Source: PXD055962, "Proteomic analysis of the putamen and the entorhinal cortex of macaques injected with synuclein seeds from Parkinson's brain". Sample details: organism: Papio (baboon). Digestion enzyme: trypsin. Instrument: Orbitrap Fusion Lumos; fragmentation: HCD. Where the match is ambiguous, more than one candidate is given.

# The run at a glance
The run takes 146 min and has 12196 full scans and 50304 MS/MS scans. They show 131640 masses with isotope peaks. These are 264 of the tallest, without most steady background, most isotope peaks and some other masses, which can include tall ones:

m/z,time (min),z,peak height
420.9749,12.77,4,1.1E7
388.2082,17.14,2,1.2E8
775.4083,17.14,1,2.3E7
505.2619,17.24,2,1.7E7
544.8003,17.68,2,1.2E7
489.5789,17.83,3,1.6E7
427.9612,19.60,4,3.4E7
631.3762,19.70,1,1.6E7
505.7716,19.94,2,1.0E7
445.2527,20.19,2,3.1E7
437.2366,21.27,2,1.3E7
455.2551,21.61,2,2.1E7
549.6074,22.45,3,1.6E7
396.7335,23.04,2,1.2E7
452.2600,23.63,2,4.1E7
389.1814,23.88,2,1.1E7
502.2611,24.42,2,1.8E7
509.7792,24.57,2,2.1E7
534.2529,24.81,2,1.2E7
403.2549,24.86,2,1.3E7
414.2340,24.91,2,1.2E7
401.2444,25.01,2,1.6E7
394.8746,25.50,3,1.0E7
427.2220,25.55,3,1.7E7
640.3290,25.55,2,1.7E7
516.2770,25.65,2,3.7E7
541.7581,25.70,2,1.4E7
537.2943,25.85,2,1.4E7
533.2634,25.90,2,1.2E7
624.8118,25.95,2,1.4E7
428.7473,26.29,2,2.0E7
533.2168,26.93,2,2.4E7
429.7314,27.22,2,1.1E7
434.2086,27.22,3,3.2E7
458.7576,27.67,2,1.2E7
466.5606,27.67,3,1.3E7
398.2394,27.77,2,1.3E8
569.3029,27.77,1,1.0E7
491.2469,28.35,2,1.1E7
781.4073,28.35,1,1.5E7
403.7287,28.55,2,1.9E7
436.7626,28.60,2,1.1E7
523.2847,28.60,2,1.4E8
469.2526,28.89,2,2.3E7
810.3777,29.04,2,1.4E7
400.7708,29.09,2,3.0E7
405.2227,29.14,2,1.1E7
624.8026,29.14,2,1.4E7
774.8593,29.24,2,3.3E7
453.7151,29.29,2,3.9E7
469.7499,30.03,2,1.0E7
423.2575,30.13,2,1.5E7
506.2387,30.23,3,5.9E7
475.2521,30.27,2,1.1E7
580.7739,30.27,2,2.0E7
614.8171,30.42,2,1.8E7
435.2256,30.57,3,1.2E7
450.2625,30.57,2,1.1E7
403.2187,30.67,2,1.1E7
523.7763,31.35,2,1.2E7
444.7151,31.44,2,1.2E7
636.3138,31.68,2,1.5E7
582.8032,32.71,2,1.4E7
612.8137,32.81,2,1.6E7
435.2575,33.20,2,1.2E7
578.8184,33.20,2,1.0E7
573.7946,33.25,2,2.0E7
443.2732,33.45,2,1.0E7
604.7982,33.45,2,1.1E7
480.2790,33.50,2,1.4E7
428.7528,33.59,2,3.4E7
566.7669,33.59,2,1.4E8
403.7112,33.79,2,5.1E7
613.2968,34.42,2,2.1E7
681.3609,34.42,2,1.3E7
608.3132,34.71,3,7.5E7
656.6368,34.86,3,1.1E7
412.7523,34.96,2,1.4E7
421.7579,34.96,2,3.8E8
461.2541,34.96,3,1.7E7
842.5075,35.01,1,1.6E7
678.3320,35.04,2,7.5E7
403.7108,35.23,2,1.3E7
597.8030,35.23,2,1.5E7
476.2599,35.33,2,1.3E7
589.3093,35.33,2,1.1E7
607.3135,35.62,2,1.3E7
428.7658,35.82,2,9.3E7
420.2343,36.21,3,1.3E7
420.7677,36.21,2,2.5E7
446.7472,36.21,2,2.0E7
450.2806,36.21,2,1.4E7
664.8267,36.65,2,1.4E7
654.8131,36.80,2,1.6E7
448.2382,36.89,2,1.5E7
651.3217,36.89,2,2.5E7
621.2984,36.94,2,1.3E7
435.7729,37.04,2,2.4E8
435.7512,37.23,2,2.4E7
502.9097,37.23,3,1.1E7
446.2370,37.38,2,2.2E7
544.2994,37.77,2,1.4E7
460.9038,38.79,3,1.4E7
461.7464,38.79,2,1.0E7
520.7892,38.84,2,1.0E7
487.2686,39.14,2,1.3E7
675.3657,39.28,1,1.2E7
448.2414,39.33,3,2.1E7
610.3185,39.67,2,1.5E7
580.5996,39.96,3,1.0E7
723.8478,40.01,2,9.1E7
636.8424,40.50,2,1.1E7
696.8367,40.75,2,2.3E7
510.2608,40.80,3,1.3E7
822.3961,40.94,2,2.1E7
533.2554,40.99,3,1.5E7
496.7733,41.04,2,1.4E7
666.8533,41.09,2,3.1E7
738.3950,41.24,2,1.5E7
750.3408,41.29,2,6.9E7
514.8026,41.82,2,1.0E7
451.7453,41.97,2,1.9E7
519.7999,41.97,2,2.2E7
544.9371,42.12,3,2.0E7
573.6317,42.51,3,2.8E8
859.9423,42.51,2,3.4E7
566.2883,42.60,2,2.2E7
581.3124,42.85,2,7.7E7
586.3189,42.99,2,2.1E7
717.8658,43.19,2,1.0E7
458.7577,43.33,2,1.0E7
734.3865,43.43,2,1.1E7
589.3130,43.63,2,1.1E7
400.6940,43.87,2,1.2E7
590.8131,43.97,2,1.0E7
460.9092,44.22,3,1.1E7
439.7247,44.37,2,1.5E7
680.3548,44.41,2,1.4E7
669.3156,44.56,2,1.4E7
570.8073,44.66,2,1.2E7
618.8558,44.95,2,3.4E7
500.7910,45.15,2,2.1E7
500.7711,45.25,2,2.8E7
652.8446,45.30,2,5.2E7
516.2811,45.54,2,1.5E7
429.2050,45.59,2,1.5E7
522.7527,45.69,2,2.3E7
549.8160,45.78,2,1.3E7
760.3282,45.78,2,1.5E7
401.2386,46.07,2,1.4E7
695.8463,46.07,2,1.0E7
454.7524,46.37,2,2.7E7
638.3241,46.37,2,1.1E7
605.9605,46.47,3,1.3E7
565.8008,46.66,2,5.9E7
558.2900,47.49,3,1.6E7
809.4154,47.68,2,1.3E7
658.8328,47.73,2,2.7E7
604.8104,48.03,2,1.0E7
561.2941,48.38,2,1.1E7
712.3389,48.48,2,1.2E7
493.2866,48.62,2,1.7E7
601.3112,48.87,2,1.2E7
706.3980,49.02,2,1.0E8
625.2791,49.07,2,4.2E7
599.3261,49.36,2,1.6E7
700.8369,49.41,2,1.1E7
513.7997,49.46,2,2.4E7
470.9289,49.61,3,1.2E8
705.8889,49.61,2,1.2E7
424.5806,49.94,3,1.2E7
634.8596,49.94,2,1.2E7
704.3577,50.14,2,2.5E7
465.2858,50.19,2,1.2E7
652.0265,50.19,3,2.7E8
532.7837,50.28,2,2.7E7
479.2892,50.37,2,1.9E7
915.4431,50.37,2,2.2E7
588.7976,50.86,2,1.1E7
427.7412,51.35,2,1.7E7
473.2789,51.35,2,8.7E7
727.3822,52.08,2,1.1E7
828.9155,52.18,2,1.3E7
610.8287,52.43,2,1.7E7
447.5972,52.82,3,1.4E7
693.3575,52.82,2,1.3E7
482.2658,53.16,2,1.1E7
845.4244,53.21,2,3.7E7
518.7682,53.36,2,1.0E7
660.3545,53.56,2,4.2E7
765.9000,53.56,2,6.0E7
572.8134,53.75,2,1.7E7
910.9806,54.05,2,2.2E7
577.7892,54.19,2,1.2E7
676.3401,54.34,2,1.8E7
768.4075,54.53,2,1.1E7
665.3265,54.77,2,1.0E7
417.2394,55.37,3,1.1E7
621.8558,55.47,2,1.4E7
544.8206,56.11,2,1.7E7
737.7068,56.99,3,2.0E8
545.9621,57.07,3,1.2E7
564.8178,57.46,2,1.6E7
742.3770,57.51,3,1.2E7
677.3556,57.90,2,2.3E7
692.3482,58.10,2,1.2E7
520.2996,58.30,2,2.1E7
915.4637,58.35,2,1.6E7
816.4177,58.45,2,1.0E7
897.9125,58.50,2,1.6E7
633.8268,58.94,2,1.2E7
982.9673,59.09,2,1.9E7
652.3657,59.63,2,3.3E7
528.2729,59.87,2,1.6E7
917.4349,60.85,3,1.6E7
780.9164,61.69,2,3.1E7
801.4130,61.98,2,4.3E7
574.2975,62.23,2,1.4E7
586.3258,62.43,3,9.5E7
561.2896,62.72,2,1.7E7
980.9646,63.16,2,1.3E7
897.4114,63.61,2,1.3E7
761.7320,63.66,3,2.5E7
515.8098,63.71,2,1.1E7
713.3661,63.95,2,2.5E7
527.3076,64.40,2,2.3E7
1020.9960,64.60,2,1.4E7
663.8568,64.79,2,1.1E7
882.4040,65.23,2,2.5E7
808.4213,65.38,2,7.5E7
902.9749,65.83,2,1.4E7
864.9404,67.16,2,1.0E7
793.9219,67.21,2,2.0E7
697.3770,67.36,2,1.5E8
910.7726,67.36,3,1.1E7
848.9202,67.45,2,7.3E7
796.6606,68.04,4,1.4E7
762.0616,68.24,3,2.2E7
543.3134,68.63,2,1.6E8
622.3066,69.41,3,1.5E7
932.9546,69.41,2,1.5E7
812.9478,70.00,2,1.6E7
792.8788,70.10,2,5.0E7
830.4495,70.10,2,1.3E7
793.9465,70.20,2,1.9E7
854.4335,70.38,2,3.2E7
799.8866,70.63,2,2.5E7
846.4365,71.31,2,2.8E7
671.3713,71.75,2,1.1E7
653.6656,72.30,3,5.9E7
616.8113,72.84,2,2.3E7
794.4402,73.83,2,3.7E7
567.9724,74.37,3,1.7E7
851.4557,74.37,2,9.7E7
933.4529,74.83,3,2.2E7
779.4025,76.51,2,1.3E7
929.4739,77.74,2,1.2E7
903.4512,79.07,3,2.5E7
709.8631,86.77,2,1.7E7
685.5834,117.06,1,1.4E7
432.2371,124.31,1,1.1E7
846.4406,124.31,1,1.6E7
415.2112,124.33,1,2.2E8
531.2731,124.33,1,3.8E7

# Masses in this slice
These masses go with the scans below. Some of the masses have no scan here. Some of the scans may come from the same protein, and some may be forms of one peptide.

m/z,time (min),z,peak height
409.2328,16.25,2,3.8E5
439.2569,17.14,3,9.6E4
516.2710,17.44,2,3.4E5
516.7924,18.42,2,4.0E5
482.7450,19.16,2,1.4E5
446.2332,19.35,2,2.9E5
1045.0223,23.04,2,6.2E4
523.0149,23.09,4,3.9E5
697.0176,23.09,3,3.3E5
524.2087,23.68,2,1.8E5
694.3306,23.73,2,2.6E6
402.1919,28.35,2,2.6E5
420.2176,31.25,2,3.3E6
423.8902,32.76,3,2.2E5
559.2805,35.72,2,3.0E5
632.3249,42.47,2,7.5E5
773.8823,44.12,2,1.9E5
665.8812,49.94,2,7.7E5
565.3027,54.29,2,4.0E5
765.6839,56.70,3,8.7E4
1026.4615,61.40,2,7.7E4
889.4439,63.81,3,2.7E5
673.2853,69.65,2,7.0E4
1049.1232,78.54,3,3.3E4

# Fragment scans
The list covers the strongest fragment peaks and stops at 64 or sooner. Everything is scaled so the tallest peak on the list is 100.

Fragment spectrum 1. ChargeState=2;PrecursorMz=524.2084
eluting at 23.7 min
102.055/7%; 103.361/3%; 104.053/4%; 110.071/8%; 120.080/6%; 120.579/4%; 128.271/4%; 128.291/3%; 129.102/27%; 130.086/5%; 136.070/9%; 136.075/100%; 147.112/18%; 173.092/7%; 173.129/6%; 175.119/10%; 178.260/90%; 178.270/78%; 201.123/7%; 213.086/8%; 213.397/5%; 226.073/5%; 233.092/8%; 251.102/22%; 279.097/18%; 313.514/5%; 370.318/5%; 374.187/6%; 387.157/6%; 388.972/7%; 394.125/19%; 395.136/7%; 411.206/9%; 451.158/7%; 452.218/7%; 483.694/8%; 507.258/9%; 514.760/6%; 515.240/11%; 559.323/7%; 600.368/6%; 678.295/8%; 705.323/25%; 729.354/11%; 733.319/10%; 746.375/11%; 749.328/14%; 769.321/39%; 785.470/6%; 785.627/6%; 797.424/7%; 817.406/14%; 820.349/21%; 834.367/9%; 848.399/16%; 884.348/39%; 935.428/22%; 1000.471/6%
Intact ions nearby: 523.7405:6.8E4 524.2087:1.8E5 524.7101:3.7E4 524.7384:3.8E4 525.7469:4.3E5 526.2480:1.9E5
Assignment: unknown

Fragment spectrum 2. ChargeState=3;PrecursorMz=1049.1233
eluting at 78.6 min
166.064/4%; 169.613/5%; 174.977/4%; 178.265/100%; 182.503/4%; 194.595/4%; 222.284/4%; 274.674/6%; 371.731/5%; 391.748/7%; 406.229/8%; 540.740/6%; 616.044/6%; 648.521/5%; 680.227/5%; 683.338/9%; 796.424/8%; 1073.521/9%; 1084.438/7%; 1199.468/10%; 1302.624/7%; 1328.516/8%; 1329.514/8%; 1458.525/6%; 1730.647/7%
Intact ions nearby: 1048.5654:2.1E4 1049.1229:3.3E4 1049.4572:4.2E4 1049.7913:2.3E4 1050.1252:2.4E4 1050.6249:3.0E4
Assignment: C(+39.99)GFIHEDELDEETGDITQNYINYGTTK (35%)
Source protein: Solute carrier family 17 member 6 (SLC17A6, A0A096MX10, Papio anubis), if the peptide is right
Explained peaks:
* 406.229 = y4
* 683.338 = y6
* 796.424 = y7
* 1073.521 = y9
* 1084.438 = b9
* 1199.468 = b10
* 1302.624 = y11
* 1328.516 = b11
* 1329.514 = b11 M+1
* 1730.647 = b15

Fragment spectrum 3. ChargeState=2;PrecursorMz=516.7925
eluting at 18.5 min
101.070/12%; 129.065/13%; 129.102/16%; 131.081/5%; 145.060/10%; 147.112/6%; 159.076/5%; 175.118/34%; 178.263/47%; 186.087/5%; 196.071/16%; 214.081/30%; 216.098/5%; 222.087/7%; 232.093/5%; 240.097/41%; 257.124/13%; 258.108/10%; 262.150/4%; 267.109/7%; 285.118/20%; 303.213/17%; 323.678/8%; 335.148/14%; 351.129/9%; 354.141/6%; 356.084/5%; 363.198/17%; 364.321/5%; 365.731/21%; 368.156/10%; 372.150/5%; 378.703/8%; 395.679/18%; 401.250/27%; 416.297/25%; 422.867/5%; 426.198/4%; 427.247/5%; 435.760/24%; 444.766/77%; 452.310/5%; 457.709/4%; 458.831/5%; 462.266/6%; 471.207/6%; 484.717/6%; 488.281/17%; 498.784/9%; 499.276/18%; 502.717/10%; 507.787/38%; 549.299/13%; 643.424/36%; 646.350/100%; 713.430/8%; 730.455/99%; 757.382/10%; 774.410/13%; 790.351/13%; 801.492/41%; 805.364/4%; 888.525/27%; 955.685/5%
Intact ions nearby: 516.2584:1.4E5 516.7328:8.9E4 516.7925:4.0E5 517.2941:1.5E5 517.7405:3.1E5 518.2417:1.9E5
Assignment: GSSASQVLKR (99%)
Source protein: Solute carrier family 25 member 3 (A0A8I5NFY3, Papio anubis)
Explained peaks:
* 101.070 = immonium Q
* 131.081 = internal SA-CO
* 145.060 = b2
* 159.076 = internal SA
* 175.118 = y1
* 214.081 = b3-H2O
* 216.098 = internal SQ
* 232.093 = b3
* 285.118 = b4-H2O
* 303.213 = y2
* 365.731 = y6(2+)
* 372.150 = b5-H2O
* 401.250 = y7(2+)
* 416.297 = y3
* 435.760 = y8-H2O(2+)
* 444.766 = y8(2+)
* 488.281 = y9(2+)
* 507.787 = precursor-H2O(2+)
* 643.424 = y5
* 713.430 = y6-NH3
* 730.455 = y6
* 801.492 = y7
* 888.525 = y8

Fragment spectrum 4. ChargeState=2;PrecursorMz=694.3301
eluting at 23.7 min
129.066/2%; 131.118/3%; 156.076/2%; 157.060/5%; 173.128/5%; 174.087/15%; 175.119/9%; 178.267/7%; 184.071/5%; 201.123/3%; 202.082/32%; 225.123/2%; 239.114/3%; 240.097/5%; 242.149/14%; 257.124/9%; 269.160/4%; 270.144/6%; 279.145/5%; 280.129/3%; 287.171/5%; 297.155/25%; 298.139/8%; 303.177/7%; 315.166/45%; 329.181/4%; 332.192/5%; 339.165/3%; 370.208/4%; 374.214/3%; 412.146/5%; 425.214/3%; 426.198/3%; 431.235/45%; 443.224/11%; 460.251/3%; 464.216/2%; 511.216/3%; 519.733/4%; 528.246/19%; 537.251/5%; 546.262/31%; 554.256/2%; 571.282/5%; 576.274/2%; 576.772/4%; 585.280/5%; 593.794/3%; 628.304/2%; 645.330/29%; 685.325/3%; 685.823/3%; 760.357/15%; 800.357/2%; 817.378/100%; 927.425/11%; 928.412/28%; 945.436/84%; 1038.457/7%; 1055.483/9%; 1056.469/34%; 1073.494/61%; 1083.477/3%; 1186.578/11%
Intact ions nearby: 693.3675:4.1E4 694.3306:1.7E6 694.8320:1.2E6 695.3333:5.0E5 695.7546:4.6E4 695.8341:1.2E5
Assignment: NSLQQGDVDGAQR (99%)
Source protein: Proline rich transmembrane protein 2 (PRRT2, A0A096NMJ3, Papio anubis)
Explained peaks:
* 129.066 = internal GA
* 173.128 = internal SL-CO
* 174.087 = a2
* 175.119 = y1
* 184.071 = b2-H2O
* 201.123 = internal SL
* 202.082 = b2
* 242.149 = internal LQ
* 257.124 = internal QQ
* 287.171 = a3
* 297.155 = b3-H2O
* 298.139 = b3-NH3
* 303.177 = y2
* 315.166 = b3
* 329.181 = internal SLQ
* 370.208 = internal LQQ
* 374.214 = y3
* 425.214 = b4-H2O
* 426.198 = b4-NH3
* 431.235 = y4
* 443.224 = b4
* 464.216 = y9-H2O(2+)
* 528.246 = y5-H2O
* 537.251 = y10(2+)
* 546.262 = y5
* 554.256 = b5-NH3
* 571.282 = b5
* 585.280 = y11-NH3(2+)
* 593.794 = y11(2+)
* 628.304 = b6
* 645.330 = y6
* 685.325 = precursor-H2O(2+)
* 685.823 = precursor-NH3(2+)
* 760.357 = y7
* 800.357 = y8-NH3
* 817.378 = y8
* 927.425 = y9-H2O
* 928.412 = y9-NH3
* 945.436 = y9
* 1055.483 = y10-H2O
* 1056.469 = y10-NH3
* 1073.494 = y10
* 1186.578 = y11

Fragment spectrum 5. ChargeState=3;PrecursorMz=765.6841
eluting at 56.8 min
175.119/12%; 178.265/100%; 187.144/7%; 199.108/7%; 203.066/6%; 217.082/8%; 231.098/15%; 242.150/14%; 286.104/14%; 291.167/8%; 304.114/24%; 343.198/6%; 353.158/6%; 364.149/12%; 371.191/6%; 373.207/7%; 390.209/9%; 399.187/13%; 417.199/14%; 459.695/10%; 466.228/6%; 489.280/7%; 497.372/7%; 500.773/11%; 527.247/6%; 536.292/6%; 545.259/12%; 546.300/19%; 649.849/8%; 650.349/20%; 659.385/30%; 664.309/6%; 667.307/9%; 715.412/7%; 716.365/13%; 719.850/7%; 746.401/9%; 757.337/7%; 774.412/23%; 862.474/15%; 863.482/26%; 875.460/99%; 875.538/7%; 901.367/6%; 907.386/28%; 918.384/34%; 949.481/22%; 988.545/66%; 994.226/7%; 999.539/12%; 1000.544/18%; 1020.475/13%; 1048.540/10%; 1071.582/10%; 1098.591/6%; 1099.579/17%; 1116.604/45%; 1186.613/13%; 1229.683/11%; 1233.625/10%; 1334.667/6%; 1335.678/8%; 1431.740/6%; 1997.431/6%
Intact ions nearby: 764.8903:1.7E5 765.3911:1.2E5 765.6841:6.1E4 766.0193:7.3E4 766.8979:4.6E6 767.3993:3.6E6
Assignment: DKNTPSPFIETFPEDDEASR (60%)
Source protein: Glutamate--cysteine ligase (GCLC, A0A8I5NEU0, Papio anubis), if the peptide is right
Explained peaks:
* 175.119 = y1
* 459.695 = y8(2+)
* 901.367 = y8-NH3
* 918.384 = y8
Apparently also in the isolation window: TELDAHFENLLAR, 2+, precursor 764.89. Ions: b2 231.098, b6 667.307, y6 715.412, y7 862.474, y8 999.539

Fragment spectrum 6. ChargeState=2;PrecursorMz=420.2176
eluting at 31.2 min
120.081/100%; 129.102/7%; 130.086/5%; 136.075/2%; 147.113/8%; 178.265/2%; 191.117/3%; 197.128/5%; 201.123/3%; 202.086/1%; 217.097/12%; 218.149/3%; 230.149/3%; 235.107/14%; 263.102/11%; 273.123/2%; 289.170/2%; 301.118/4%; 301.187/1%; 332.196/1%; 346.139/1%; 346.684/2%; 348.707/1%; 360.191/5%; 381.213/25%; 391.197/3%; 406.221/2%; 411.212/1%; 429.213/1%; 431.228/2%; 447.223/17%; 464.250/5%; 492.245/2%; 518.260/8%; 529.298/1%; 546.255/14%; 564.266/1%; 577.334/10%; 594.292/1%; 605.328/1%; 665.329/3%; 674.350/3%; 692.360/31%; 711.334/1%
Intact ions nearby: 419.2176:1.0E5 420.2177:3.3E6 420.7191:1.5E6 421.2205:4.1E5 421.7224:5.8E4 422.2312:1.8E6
Assignment: no confident match

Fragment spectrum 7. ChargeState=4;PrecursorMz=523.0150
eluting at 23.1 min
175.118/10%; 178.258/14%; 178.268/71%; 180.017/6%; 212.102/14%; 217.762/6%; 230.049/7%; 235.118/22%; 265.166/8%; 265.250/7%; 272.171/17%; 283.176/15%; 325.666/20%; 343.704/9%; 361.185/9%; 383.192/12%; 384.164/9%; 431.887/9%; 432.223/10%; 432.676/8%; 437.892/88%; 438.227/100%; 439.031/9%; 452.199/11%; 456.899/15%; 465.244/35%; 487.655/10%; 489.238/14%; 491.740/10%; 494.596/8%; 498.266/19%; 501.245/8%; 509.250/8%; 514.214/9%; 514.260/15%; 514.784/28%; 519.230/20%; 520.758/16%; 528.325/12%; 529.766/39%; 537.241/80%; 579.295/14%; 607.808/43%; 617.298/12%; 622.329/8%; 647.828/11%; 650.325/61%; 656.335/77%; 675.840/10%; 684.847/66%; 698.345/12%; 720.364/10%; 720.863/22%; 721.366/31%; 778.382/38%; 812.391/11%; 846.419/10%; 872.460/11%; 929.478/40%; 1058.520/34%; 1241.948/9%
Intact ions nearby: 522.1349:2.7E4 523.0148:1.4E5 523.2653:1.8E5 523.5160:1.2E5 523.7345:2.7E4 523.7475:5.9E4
Assignment: HPSSQLAGPGVEGGEGTQKPR (99%)
Source protein: Proline rich transmembrane protein 2 (PRRT2, A0A096NMJ3, Papio anubis)
Explained peaks:
* 175.118 = y1
* 212.102 = internal GPG
* 235.118 = b2
* 272.171 = y2
* 325.666 = b6(2+)
* 343.704 = y6(2+)
* 361.185 = b7(2+)
* 383.192 = internal PGVE
* 437.892 = y13(3+)
* 438.227 = y13(3+) M+1
* 456.899 = y14(3+)
* 465.244 = y9(2+)
* 509.250 = a5
* 519.230 = b5-H2O
* 520.758 = y10-H2O(2+)
* 528.325 = y4
* 529.766 = y10(2+)
* 537.241 = b5
* 579.295 = y11(2+)
* 607.808 = y12(2+)
* 622.329 = a6
* 650.325 = b6
* 656.335 = y13(2+)
* 675.840 = y14-H2O(2+)
* 684.847 = y14(2+)
* 720.364 = y15(2+)
* 721.366 = b7
* 778.382 = b8
* 872.460 = y8
* 929.478 = y9
* 1058.520 = y10

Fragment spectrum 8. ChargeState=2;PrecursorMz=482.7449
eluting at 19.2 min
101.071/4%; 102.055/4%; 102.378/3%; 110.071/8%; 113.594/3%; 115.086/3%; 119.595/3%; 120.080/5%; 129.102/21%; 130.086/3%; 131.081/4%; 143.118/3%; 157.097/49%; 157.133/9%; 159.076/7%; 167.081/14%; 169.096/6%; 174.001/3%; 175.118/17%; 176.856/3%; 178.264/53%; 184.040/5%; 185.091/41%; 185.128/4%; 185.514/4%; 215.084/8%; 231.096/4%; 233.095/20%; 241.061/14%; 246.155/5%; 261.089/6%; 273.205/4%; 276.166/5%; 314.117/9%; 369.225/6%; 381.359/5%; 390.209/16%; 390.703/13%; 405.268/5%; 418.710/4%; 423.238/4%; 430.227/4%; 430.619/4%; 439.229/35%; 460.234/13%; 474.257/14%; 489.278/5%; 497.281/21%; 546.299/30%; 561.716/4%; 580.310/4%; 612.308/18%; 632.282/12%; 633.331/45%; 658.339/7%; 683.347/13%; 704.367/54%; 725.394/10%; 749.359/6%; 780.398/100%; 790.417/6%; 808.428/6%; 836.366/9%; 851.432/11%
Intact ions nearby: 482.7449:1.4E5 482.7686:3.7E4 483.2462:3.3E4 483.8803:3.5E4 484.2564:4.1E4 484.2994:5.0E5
Assignment: SPPAN(+0.98)GAPPR (99%)
Source protein: Proline rich transmembrane protein 2 (PRRT2, A0A096NMJ3, Papio anubis)
Explained peaks:
* 157.097 = a2
* 167.081 = b2-H2O
* 175.118 = y1
* 185.091 = b2
* 369.225 = y3
* 390.703 = y8(2+)
* 423.238 = y4-NH3
* 439.229 = y9(2+)
* 497.281 = y5
* 612.308 = y6
* 683.347 = y7
* 780.398 = y8

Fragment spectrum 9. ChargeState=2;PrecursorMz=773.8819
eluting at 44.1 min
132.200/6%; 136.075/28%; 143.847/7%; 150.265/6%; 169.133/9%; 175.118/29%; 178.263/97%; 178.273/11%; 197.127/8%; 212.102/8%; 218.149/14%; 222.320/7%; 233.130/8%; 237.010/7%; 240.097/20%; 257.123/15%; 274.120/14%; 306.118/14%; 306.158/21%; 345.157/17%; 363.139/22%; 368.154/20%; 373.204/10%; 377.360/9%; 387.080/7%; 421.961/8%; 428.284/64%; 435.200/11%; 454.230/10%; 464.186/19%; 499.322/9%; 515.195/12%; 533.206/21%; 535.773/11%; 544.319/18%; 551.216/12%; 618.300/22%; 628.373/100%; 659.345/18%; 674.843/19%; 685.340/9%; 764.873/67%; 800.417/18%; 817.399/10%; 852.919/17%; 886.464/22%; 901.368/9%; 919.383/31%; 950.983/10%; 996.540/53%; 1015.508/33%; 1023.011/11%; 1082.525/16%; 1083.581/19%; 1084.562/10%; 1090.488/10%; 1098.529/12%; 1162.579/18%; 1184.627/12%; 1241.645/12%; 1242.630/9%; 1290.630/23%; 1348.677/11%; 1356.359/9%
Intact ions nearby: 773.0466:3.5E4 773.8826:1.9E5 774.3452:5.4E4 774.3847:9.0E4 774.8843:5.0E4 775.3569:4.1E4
Assignment: (-17.03)-QGHGTSPVGDPGSLVR (90%)
Source protein: Potassium voltage-gated channel subfamily Q member 2 (KCNQ2, A0A2I3NHI2, Papio anubis)
Explained peaks:
* 175.118 = y1
* 306.118 = b3
* 363.139 = b4
* 464.186 = b5
* 533.206 = b6-H2O
* 551.216 = b6
* 628.373 = y6
* 764.873 = precursor-H2O(2+)
* 800.417 = y8
* 901.368 = b10-H2O
* 919.383 = b10
* 996.540 = y10
* 1083.581 = y11
* 1184.627 = y12
* 1241.645 = y13

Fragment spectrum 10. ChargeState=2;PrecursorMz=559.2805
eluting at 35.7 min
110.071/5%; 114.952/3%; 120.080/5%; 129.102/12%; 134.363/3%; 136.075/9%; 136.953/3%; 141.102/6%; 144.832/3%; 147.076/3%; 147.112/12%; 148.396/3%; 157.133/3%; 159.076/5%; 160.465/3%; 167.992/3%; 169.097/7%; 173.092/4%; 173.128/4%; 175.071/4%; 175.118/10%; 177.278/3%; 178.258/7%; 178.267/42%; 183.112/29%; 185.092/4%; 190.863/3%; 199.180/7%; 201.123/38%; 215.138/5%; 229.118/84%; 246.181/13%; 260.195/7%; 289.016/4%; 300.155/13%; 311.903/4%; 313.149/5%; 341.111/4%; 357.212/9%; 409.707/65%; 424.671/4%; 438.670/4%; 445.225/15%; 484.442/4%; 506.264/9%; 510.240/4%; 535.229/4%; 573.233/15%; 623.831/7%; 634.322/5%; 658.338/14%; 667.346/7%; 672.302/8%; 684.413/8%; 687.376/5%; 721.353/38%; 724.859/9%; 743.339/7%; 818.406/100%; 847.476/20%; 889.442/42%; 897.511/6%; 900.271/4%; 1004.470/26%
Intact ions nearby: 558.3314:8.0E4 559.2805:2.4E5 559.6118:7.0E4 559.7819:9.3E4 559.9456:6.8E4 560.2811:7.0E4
Assignment: LDAPSQMEVK (99%)
Source protein: Tenascin (TNC, A0A096P0R9, Papio anubis)
Explained peaks:
* 129.102 = y1-H2O
* 141.102 = internal AP-CO
* 147.112 = y1
* 169.097 = internal AP
* 185.092 = internal PS
* 201.123 = a2
* 229.118 = b2
* 246.181 = y2
* 300.155 = b3
* 313.149 = internal PSQ
* 357.212 = y3-H2O
* 409.707 = y7(2+)
* 445.225 = y8(2+)
* 506.264 = y4
* 573.233 = internal PSQME
* 634.322 = y5
* 672.302 = internal PSQMEV
* 721.353 = y6
* 743.339 = b7
* 818.406 = y7
* 889.442 = y8
* 1004.470 = y9

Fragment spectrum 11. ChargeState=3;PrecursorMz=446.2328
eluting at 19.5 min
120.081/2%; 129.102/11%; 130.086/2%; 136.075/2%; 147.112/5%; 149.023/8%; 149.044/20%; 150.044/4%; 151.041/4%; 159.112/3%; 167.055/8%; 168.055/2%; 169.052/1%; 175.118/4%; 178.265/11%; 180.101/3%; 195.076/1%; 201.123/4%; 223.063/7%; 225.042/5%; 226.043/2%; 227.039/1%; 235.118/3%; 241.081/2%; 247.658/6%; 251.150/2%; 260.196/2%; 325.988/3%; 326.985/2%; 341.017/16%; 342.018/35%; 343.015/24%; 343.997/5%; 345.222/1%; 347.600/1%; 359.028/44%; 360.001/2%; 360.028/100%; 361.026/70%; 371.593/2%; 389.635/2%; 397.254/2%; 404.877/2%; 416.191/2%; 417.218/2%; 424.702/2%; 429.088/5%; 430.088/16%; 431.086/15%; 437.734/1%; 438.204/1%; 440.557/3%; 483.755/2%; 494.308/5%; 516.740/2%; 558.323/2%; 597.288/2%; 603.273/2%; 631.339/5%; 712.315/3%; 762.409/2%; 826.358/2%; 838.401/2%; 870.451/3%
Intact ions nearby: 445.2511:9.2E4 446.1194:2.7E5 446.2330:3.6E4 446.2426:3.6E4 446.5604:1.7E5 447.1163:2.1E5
Assignment: none found

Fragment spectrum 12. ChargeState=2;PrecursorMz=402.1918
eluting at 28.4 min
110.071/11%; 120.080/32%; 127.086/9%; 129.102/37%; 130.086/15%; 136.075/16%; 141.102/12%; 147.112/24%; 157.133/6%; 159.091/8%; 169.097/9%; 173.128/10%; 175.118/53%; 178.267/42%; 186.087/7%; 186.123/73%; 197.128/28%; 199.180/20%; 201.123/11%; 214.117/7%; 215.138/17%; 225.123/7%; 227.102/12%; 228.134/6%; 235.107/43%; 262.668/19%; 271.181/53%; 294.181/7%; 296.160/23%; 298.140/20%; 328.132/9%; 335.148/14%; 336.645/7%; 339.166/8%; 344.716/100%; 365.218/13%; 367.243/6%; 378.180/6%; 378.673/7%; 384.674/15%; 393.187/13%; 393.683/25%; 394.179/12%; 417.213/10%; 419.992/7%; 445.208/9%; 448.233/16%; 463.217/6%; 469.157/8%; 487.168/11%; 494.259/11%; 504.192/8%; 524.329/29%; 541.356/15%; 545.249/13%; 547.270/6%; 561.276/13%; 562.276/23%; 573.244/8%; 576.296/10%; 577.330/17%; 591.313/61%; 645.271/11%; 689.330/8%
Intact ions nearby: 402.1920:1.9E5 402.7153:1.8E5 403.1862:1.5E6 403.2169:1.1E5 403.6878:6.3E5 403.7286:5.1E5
Assignment: unidentified

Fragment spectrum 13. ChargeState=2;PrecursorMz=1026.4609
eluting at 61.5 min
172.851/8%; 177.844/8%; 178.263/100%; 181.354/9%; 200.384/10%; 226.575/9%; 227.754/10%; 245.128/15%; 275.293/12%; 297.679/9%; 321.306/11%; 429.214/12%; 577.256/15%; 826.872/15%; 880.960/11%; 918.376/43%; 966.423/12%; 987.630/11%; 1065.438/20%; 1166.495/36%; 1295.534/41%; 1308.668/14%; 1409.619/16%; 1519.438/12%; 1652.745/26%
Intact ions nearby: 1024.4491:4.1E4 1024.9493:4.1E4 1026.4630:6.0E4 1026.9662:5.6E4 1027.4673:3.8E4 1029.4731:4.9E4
Assignment: NTPSPFIETFPEDDEASR (90%)
Source protein: Glutamate--cysteine ligase (GCLC, A0A8I5NEU0, Papio anubis)
Explained peaks:
* 245.128 = internal PF
* 429.214 = internal PSPF
* 577.256 = y5
* 826.872 = y14(2+)
* 918.376 = y8
* 1065.438 = y9
* 1166.495 = y10
* 1295.534 = y11
* 1652.745 = y14

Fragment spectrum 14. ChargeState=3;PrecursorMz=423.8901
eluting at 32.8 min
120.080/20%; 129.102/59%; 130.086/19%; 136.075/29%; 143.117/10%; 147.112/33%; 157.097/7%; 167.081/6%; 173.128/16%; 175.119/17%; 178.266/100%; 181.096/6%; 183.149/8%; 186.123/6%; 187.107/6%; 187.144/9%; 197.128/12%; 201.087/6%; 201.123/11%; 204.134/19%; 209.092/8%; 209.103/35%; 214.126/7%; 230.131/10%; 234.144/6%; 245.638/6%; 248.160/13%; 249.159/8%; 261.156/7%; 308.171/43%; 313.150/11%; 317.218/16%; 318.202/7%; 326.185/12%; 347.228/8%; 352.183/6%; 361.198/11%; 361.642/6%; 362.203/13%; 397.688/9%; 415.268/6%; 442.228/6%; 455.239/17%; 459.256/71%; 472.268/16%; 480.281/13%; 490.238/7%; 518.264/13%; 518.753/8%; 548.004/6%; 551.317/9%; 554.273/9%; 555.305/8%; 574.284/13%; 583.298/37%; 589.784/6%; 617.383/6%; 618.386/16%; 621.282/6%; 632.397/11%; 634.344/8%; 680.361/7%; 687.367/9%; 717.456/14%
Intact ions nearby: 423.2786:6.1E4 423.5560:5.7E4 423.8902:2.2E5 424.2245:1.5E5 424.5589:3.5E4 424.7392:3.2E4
Assignment: AHVFQIDPNTK (99%)
Source protein: Homer protein homolog 1 (HOMER1, A0A2I3MSS7, Papio anubis)
Explained peaks:
* 120.080 = immonium F
* 129.102 = y1-H2O
* 130.086 = y1-NH3
* 147.112 = y1
* 209.103 = b2
* 230.131 = y4(2+)
* 248.160 = y2
* 308.171 = b3
* 313.150 = internal PNT
* 362.203 = y3
* 442.228 = y4-NH3
* 455.239 = b4
* 459.256 = y4
* 555.305 = a5
* 574.284 = y5
* 583.298 = b5
* 687.367 = y6
Apparently also in the isolation window: M(+15.99)KEIAEAYLGK, 3+, precursor 423.56. Ions: y2 204.134, y3 317.218, y4 480.281, b4 518.264, y5 551.317, y6 680.361

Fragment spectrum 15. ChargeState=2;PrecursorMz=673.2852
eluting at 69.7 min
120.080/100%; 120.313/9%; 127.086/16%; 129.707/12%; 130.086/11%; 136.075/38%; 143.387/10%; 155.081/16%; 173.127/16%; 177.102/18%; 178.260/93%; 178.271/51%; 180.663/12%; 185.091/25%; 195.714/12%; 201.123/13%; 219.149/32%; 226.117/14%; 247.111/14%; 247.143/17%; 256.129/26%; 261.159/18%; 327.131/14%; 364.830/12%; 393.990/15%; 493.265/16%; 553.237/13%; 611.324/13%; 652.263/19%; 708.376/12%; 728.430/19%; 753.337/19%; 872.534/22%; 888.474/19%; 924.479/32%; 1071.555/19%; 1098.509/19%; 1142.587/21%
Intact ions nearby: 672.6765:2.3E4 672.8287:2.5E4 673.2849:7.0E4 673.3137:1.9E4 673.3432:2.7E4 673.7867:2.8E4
Assignment: unidentified

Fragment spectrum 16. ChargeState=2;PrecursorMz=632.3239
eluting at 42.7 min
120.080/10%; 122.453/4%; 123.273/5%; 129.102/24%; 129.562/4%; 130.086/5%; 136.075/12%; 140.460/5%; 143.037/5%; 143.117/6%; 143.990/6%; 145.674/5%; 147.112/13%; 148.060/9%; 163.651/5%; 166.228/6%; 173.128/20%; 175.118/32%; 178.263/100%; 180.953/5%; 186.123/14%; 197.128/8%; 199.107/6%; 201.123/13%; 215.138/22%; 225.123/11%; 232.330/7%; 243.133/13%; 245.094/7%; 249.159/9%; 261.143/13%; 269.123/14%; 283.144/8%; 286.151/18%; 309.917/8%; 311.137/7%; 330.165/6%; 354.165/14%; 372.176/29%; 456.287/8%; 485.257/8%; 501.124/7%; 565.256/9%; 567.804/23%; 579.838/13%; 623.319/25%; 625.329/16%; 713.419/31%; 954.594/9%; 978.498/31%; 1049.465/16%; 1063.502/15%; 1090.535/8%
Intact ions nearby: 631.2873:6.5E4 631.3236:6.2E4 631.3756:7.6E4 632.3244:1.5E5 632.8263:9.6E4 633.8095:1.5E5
Assignment: none found

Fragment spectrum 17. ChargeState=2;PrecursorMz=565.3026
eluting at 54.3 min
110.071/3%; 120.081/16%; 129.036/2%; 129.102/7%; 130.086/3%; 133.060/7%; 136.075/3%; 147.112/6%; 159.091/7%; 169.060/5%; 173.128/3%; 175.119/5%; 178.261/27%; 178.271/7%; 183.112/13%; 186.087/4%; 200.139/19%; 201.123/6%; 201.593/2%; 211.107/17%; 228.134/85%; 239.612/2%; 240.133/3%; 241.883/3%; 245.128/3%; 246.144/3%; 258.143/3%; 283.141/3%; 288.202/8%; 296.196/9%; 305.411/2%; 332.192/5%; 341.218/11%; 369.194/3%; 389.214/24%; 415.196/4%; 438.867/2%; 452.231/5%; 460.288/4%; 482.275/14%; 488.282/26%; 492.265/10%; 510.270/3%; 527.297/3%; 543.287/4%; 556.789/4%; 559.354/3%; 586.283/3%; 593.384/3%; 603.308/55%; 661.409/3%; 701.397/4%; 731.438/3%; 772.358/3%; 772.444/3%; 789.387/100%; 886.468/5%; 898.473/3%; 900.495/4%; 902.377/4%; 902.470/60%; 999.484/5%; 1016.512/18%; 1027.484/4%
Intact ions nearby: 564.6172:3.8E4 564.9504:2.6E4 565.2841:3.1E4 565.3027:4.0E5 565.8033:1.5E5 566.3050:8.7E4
Assignment: LNIWDVGGQK (99%)
Source protein: ADP-ribosylation factor-like protein 2 (ARL2, A0A096N6Q0, Papio anubis)
Explained peaks:
* 129.102 = y1-H2O
* 130.086 = y1-NH3
* 147.112 = y1
* 159.091 = immonium W
* 186.087 = internal GQ
* 200.139 = a2
* 211.107 = b2-NH3
* 228.134 = b2
* 258.143 = y2-NH3
* 332.192 = y3
* 341.218 = b3
* 389.214 = y4
* 415.196 = internal IWD
* 488.282 = y5
* 510.270 = b4-NH3
* 527.297 = b4
* 556.789 = precursor-NH3(2+)
* 586.283 = y6-NH3
* 603.308 = y6
* 772.358 = y7-NH3
* 789.387 = y7
* 902.470 = y8
* 999.484 = y9-NH3
* 1016.512 = y9

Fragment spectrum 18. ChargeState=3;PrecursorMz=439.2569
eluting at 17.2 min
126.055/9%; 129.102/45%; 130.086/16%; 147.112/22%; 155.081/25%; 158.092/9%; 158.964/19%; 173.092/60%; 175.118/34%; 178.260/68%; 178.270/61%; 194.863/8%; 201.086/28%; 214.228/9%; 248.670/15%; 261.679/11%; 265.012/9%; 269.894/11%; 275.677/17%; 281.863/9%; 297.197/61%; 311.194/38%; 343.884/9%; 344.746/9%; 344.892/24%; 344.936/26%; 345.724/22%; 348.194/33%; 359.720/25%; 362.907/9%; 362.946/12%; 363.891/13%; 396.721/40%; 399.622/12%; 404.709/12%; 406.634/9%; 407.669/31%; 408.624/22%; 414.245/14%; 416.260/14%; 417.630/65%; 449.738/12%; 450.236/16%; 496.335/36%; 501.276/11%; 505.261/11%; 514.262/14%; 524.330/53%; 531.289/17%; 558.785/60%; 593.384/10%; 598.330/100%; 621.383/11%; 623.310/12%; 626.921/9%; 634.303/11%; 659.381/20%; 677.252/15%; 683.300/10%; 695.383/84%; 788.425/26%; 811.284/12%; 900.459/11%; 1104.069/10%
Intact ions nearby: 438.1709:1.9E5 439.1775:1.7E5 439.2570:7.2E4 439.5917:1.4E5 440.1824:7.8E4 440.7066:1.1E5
Assignment: RKPAAPPPSPAAR (99%)
Source protein: Centrosomal protein 170B (CEP170B, A0A096NK34, Papio anubis)
Explained peaks:
* 158.092 = y1-NH3
* 175.118 = y1
* 311.194 = b6(2+)
* 348.194 = y7(2+)
* 359.720 = b7(2+)
* 396.721 = y8(2+)
* 414.245 = y4
* 450.236 = internal PPSPA
* 496.335 = a5
* 501.276 = y5
* 524.330 = b5
* 531.289 = internal PAAPPP
* 593.384 = a6
* 598.330 = y6
* 621.383 = b6
* 695.383 = y7

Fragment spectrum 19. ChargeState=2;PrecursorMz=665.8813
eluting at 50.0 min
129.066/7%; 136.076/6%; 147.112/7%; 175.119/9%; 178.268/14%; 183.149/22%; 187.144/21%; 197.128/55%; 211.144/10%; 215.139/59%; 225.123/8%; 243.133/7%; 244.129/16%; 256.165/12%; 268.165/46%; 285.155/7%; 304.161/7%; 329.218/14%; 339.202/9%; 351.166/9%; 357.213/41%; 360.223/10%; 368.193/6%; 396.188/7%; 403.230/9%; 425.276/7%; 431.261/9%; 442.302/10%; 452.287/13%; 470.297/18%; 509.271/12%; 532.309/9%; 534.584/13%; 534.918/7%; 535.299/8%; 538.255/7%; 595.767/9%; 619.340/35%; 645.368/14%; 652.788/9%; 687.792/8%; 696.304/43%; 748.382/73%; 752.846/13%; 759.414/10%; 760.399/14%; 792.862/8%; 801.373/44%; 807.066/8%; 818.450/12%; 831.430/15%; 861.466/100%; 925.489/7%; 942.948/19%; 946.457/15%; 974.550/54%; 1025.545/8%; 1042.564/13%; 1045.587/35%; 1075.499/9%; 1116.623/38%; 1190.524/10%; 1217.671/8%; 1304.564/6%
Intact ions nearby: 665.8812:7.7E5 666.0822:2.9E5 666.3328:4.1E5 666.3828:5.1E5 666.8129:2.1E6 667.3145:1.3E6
Assignment: LTAALLESTANVK (99%)
Source protein: Homer protein homolog 1 (HOMER1, A0A2I3MSS7, Papio anubis)
Explained peaks:
* 147.112 = y1
* 187.144 = a2
* 197.128 = b2-H2O
* 215.139 = b2
* 225.123 = internal LE-H2O
* 243.133 = internal LE
* 244.129 = internal TAA
* 256.165 = internal AAL
* 268.165 = b3-H2O
* 285.155 = internal ANV
* 329.218 = a4
* 339.202 = b4-H2O
* 357.213 = b4
* 360.223 = y3
* 431.261 = y4
* 442.302 = a5
* 452.287 = b5-H2O
* 470.297 = b5
* 532.309 = y5
* 619.340 = y6
* 748.382 = y7
* 861.466 = y8
* 974.550 = y9
* 1045.587 = y10
* 1116.623 = y11
* 1217.671 = y12

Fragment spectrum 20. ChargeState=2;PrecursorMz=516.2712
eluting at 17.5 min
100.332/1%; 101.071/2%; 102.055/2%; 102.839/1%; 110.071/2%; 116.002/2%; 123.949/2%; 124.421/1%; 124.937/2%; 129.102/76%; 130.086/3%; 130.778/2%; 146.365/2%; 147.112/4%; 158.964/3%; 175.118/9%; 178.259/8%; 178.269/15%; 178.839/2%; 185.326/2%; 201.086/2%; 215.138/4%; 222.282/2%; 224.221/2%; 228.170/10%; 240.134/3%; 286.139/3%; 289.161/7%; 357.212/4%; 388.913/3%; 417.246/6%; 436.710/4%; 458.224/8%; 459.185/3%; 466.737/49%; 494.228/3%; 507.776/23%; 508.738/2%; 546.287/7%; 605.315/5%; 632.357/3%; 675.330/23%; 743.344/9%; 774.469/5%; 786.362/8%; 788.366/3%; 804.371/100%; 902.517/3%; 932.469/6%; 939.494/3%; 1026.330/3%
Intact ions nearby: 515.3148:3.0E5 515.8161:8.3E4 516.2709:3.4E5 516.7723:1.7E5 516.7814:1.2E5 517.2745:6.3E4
Assignment: VKEEEIER (99%)
Source protein: Homer protein homolog 1 (HOMER1, A0A2I3MSS7, Papio anubis)
Explained peaks:
* 102.055 = immonium E
* 175.118 = y1
* 228.170 = b2
* 357.212 = b3
* 417.246 = y3
* 458.224 = y7-NH3(2+)
* 466.737 = y7(2+)
* 546.287 = y4
* 675.330 = y5
* 786.362 = y6-H2O
* 804.371 = y6
* 932.469 = y7

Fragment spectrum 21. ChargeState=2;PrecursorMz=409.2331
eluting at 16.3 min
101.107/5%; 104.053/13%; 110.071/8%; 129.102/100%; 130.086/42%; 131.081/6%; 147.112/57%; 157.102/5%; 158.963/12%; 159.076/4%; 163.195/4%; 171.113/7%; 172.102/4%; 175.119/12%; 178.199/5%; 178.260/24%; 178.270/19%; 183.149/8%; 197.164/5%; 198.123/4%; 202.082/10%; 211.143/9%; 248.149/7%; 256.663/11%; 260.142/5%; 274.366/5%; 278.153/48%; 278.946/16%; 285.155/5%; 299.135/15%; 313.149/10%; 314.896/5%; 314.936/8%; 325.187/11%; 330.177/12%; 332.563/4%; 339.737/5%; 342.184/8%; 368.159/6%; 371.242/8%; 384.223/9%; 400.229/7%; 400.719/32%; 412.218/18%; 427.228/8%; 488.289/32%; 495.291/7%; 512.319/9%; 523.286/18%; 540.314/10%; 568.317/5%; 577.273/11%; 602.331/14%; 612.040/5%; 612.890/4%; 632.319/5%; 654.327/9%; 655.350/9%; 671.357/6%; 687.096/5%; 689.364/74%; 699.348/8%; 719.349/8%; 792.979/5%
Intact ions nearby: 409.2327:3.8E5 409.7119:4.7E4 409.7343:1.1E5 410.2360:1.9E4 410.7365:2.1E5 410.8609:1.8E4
Assignment: KSNPIMK (99%)
Source protein: Cytochrome b (cytb, A0A1W2KER5, Papio anubis)
Explained peaks:
* 101.107 = a1
* 104.053 = immonium M
* 129.102 = y1-H2O
* 130.086 = y1-NH3
* 147.112 = y1
* 183.149 = internal PI-CO
* 198.123 = b2-H2O
* 202.082 = internal SN
* 211.143 = internal PI
* 260.142 = y2-H2O
* 278.153 = y2
* 299.135 = internal SNP
* 313.149 = b3-NH3
* 325.187 = internal NPI
* 330.177 = b3
* 342.184 = internal PIM
* 400.229 = precursor-H2O(2+)
* 400.719 = precursor-NH3(2+)
* 412.218 = internal SNPI
* 427.228 = b4
* 488.289 = y4
* 512.319 = a5
* 523.286 = b5-NH3
* 540.314 = b5
* 602.331 = y5
* 654.327 = b6-NH3
* 671.357 = b6
* 689.364 = y6

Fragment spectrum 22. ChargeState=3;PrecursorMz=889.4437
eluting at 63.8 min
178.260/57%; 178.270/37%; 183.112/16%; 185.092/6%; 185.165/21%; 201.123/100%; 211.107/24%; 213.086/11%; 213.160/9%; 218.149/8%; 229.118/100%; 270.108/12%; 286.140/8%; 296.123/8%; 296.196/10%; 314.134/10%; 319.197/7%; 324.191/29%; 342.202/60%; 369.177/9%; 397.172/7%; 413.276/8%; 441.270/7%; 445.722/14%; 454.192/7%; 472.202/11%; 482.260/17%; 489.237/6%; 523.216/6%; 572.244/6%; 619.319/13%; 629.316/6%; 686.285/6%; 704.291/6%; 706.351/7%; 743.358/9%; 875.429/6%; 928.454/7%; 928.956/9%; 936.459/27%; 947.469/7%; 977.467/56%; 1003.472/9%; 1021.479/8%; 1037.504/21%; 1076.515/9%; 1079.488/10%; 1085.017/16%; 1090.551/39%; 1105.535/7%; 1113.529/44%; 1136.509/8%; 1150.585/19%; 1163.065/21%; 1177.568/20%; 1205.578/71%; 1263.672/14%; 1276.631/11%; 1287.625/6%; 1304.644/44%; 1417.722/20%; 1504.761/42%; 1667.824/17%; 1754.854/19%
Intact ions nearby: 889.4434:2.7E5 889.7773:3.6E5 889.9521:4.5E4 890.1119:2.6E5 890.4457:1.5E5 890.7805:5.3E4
Assignment: EVIVGPDTTSYSLVDLSPSSHYTAK (99%)
Source protein: Tenascin (TNC, A0A096P0R9, Papio anubis)
Explained peaks:
* 185.092 = internal SP
* 185.165 = internal VI-CO
* 201.123 = a2
* 211.107 = b2-H2O
* 213.086 = internal PD
* 213.160 = internal VI
* 218.149 = y2
* 229.118 = b2
* 270.108 = internal GPD
* 296.123 = internal PDT-H2O
* 314.134 = internal PDT
* 319.197 = y3
* 324.191 = b3-H2O
* 342.202 = b3
* 369.177 = internal VGPD
* 413.276 = a4
* 441.270 = b4
* 445.722 = y8(2+)
* 482.260 = y4
* 489.237 = y9(2+)
* 572.244 = internal PSSHY
* 619.319 = y5
* 706.351 = y6
* 928.454 = y17(2+)
* 928.956 = y17(2+) M+1
* 977.467 = y9
* 1076.515 = y20-NH3(2+)
* 1085.017 = y20(2+)
* 1090.551 = y10
* 1113.529 = y21(2+)
* 1163.065 = y22(2+)
* 1205.578 = y11
* 1287.625 = y12-NH3
* 1304.644 = y12
* 1417.722 = y13
* 1504.761 = y14
* 1667.824 = y15
* 1754.854 = y16

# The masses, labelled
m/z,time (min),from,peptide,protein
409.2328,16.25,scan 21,KSNPIMK,cytb
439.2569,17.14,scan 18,RKPAAPPPSPAAR,CEP170B
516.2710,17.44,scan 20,VKEEEIER,HOMER1
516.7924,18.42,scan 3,GSSASQVLKR,Solute carrier family 25 member 3 (A0A8I5NFY3)
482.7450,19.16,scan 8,SPPAN(+0.98)GAPPR,PRRT2
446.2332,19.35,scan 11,no label,-
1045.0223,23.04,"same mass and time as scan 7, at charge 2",HPSSQLAGPGVEGGEGTQKPR,PRRT2
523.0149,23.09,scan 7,HPSSQLAGPGVEGGEGTQKPR,PRRT2
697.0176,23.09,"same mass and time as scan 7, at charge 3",HPSSQLAGPGVEGGEGTQKPR,PRRT2
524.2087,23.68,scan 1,no label,-
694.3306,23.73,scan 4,NSLQQGDVDGAQR,PRRT2
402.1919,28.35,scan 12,no label,-
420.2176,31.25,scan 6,no label,-
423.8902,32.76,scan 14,AHVFQIDPNTK,HOMER1
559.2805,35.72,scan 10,LDAPSQMEVK,TNC
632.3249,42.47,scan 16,no label,-
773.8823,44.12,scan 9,(-17.03)-QGHGTSPVGDPGSLVR,KCNQ2
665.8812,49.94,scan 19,LTAALLESTANVK,HOMER1
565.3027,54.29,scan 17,LNIWDVGGQK,ARL2
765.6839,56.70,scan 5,DKNTPSPFIETFPEDDEASR (uncertain),"GCLC, if the peptide is right"
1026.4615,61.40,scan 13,NTPSPFIETFPEDDEASR,GCLC
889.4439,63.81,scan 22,EVIVGPDTTSYSLVDLSPSSHYTAK,TNC
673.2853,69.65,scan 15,no label,-
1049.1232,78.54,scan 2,C(+39.99)GFIHEDELDEETGDITQNYINYGTTK (only a guess),"SLC17A6, if the peptide is right"

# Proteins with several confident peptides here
- Scans 4, 7 and 8: 3 peptides of Proline rich transmembrane protein 2 (PRRT2, A0A096NMJ3, Papio anubis). These scans cover residues 208-217, 246-266 and 296-308 of its 394 residues.
- Scans 10 and 22: 2 peptides of Tenascin (TNC, A0A096P0R9, Papio anubis). These scans cover residues 803-812 and 1930-1954 of its 2201 residues.
- Scans 14, 19 and 20: 3 peptides of Homer protein homolog 1 (HOMER1, A0A2I3MSS7, Papio anubis). These scans cover residues 11-21, 197-209 and 262-269 of its 354 residues.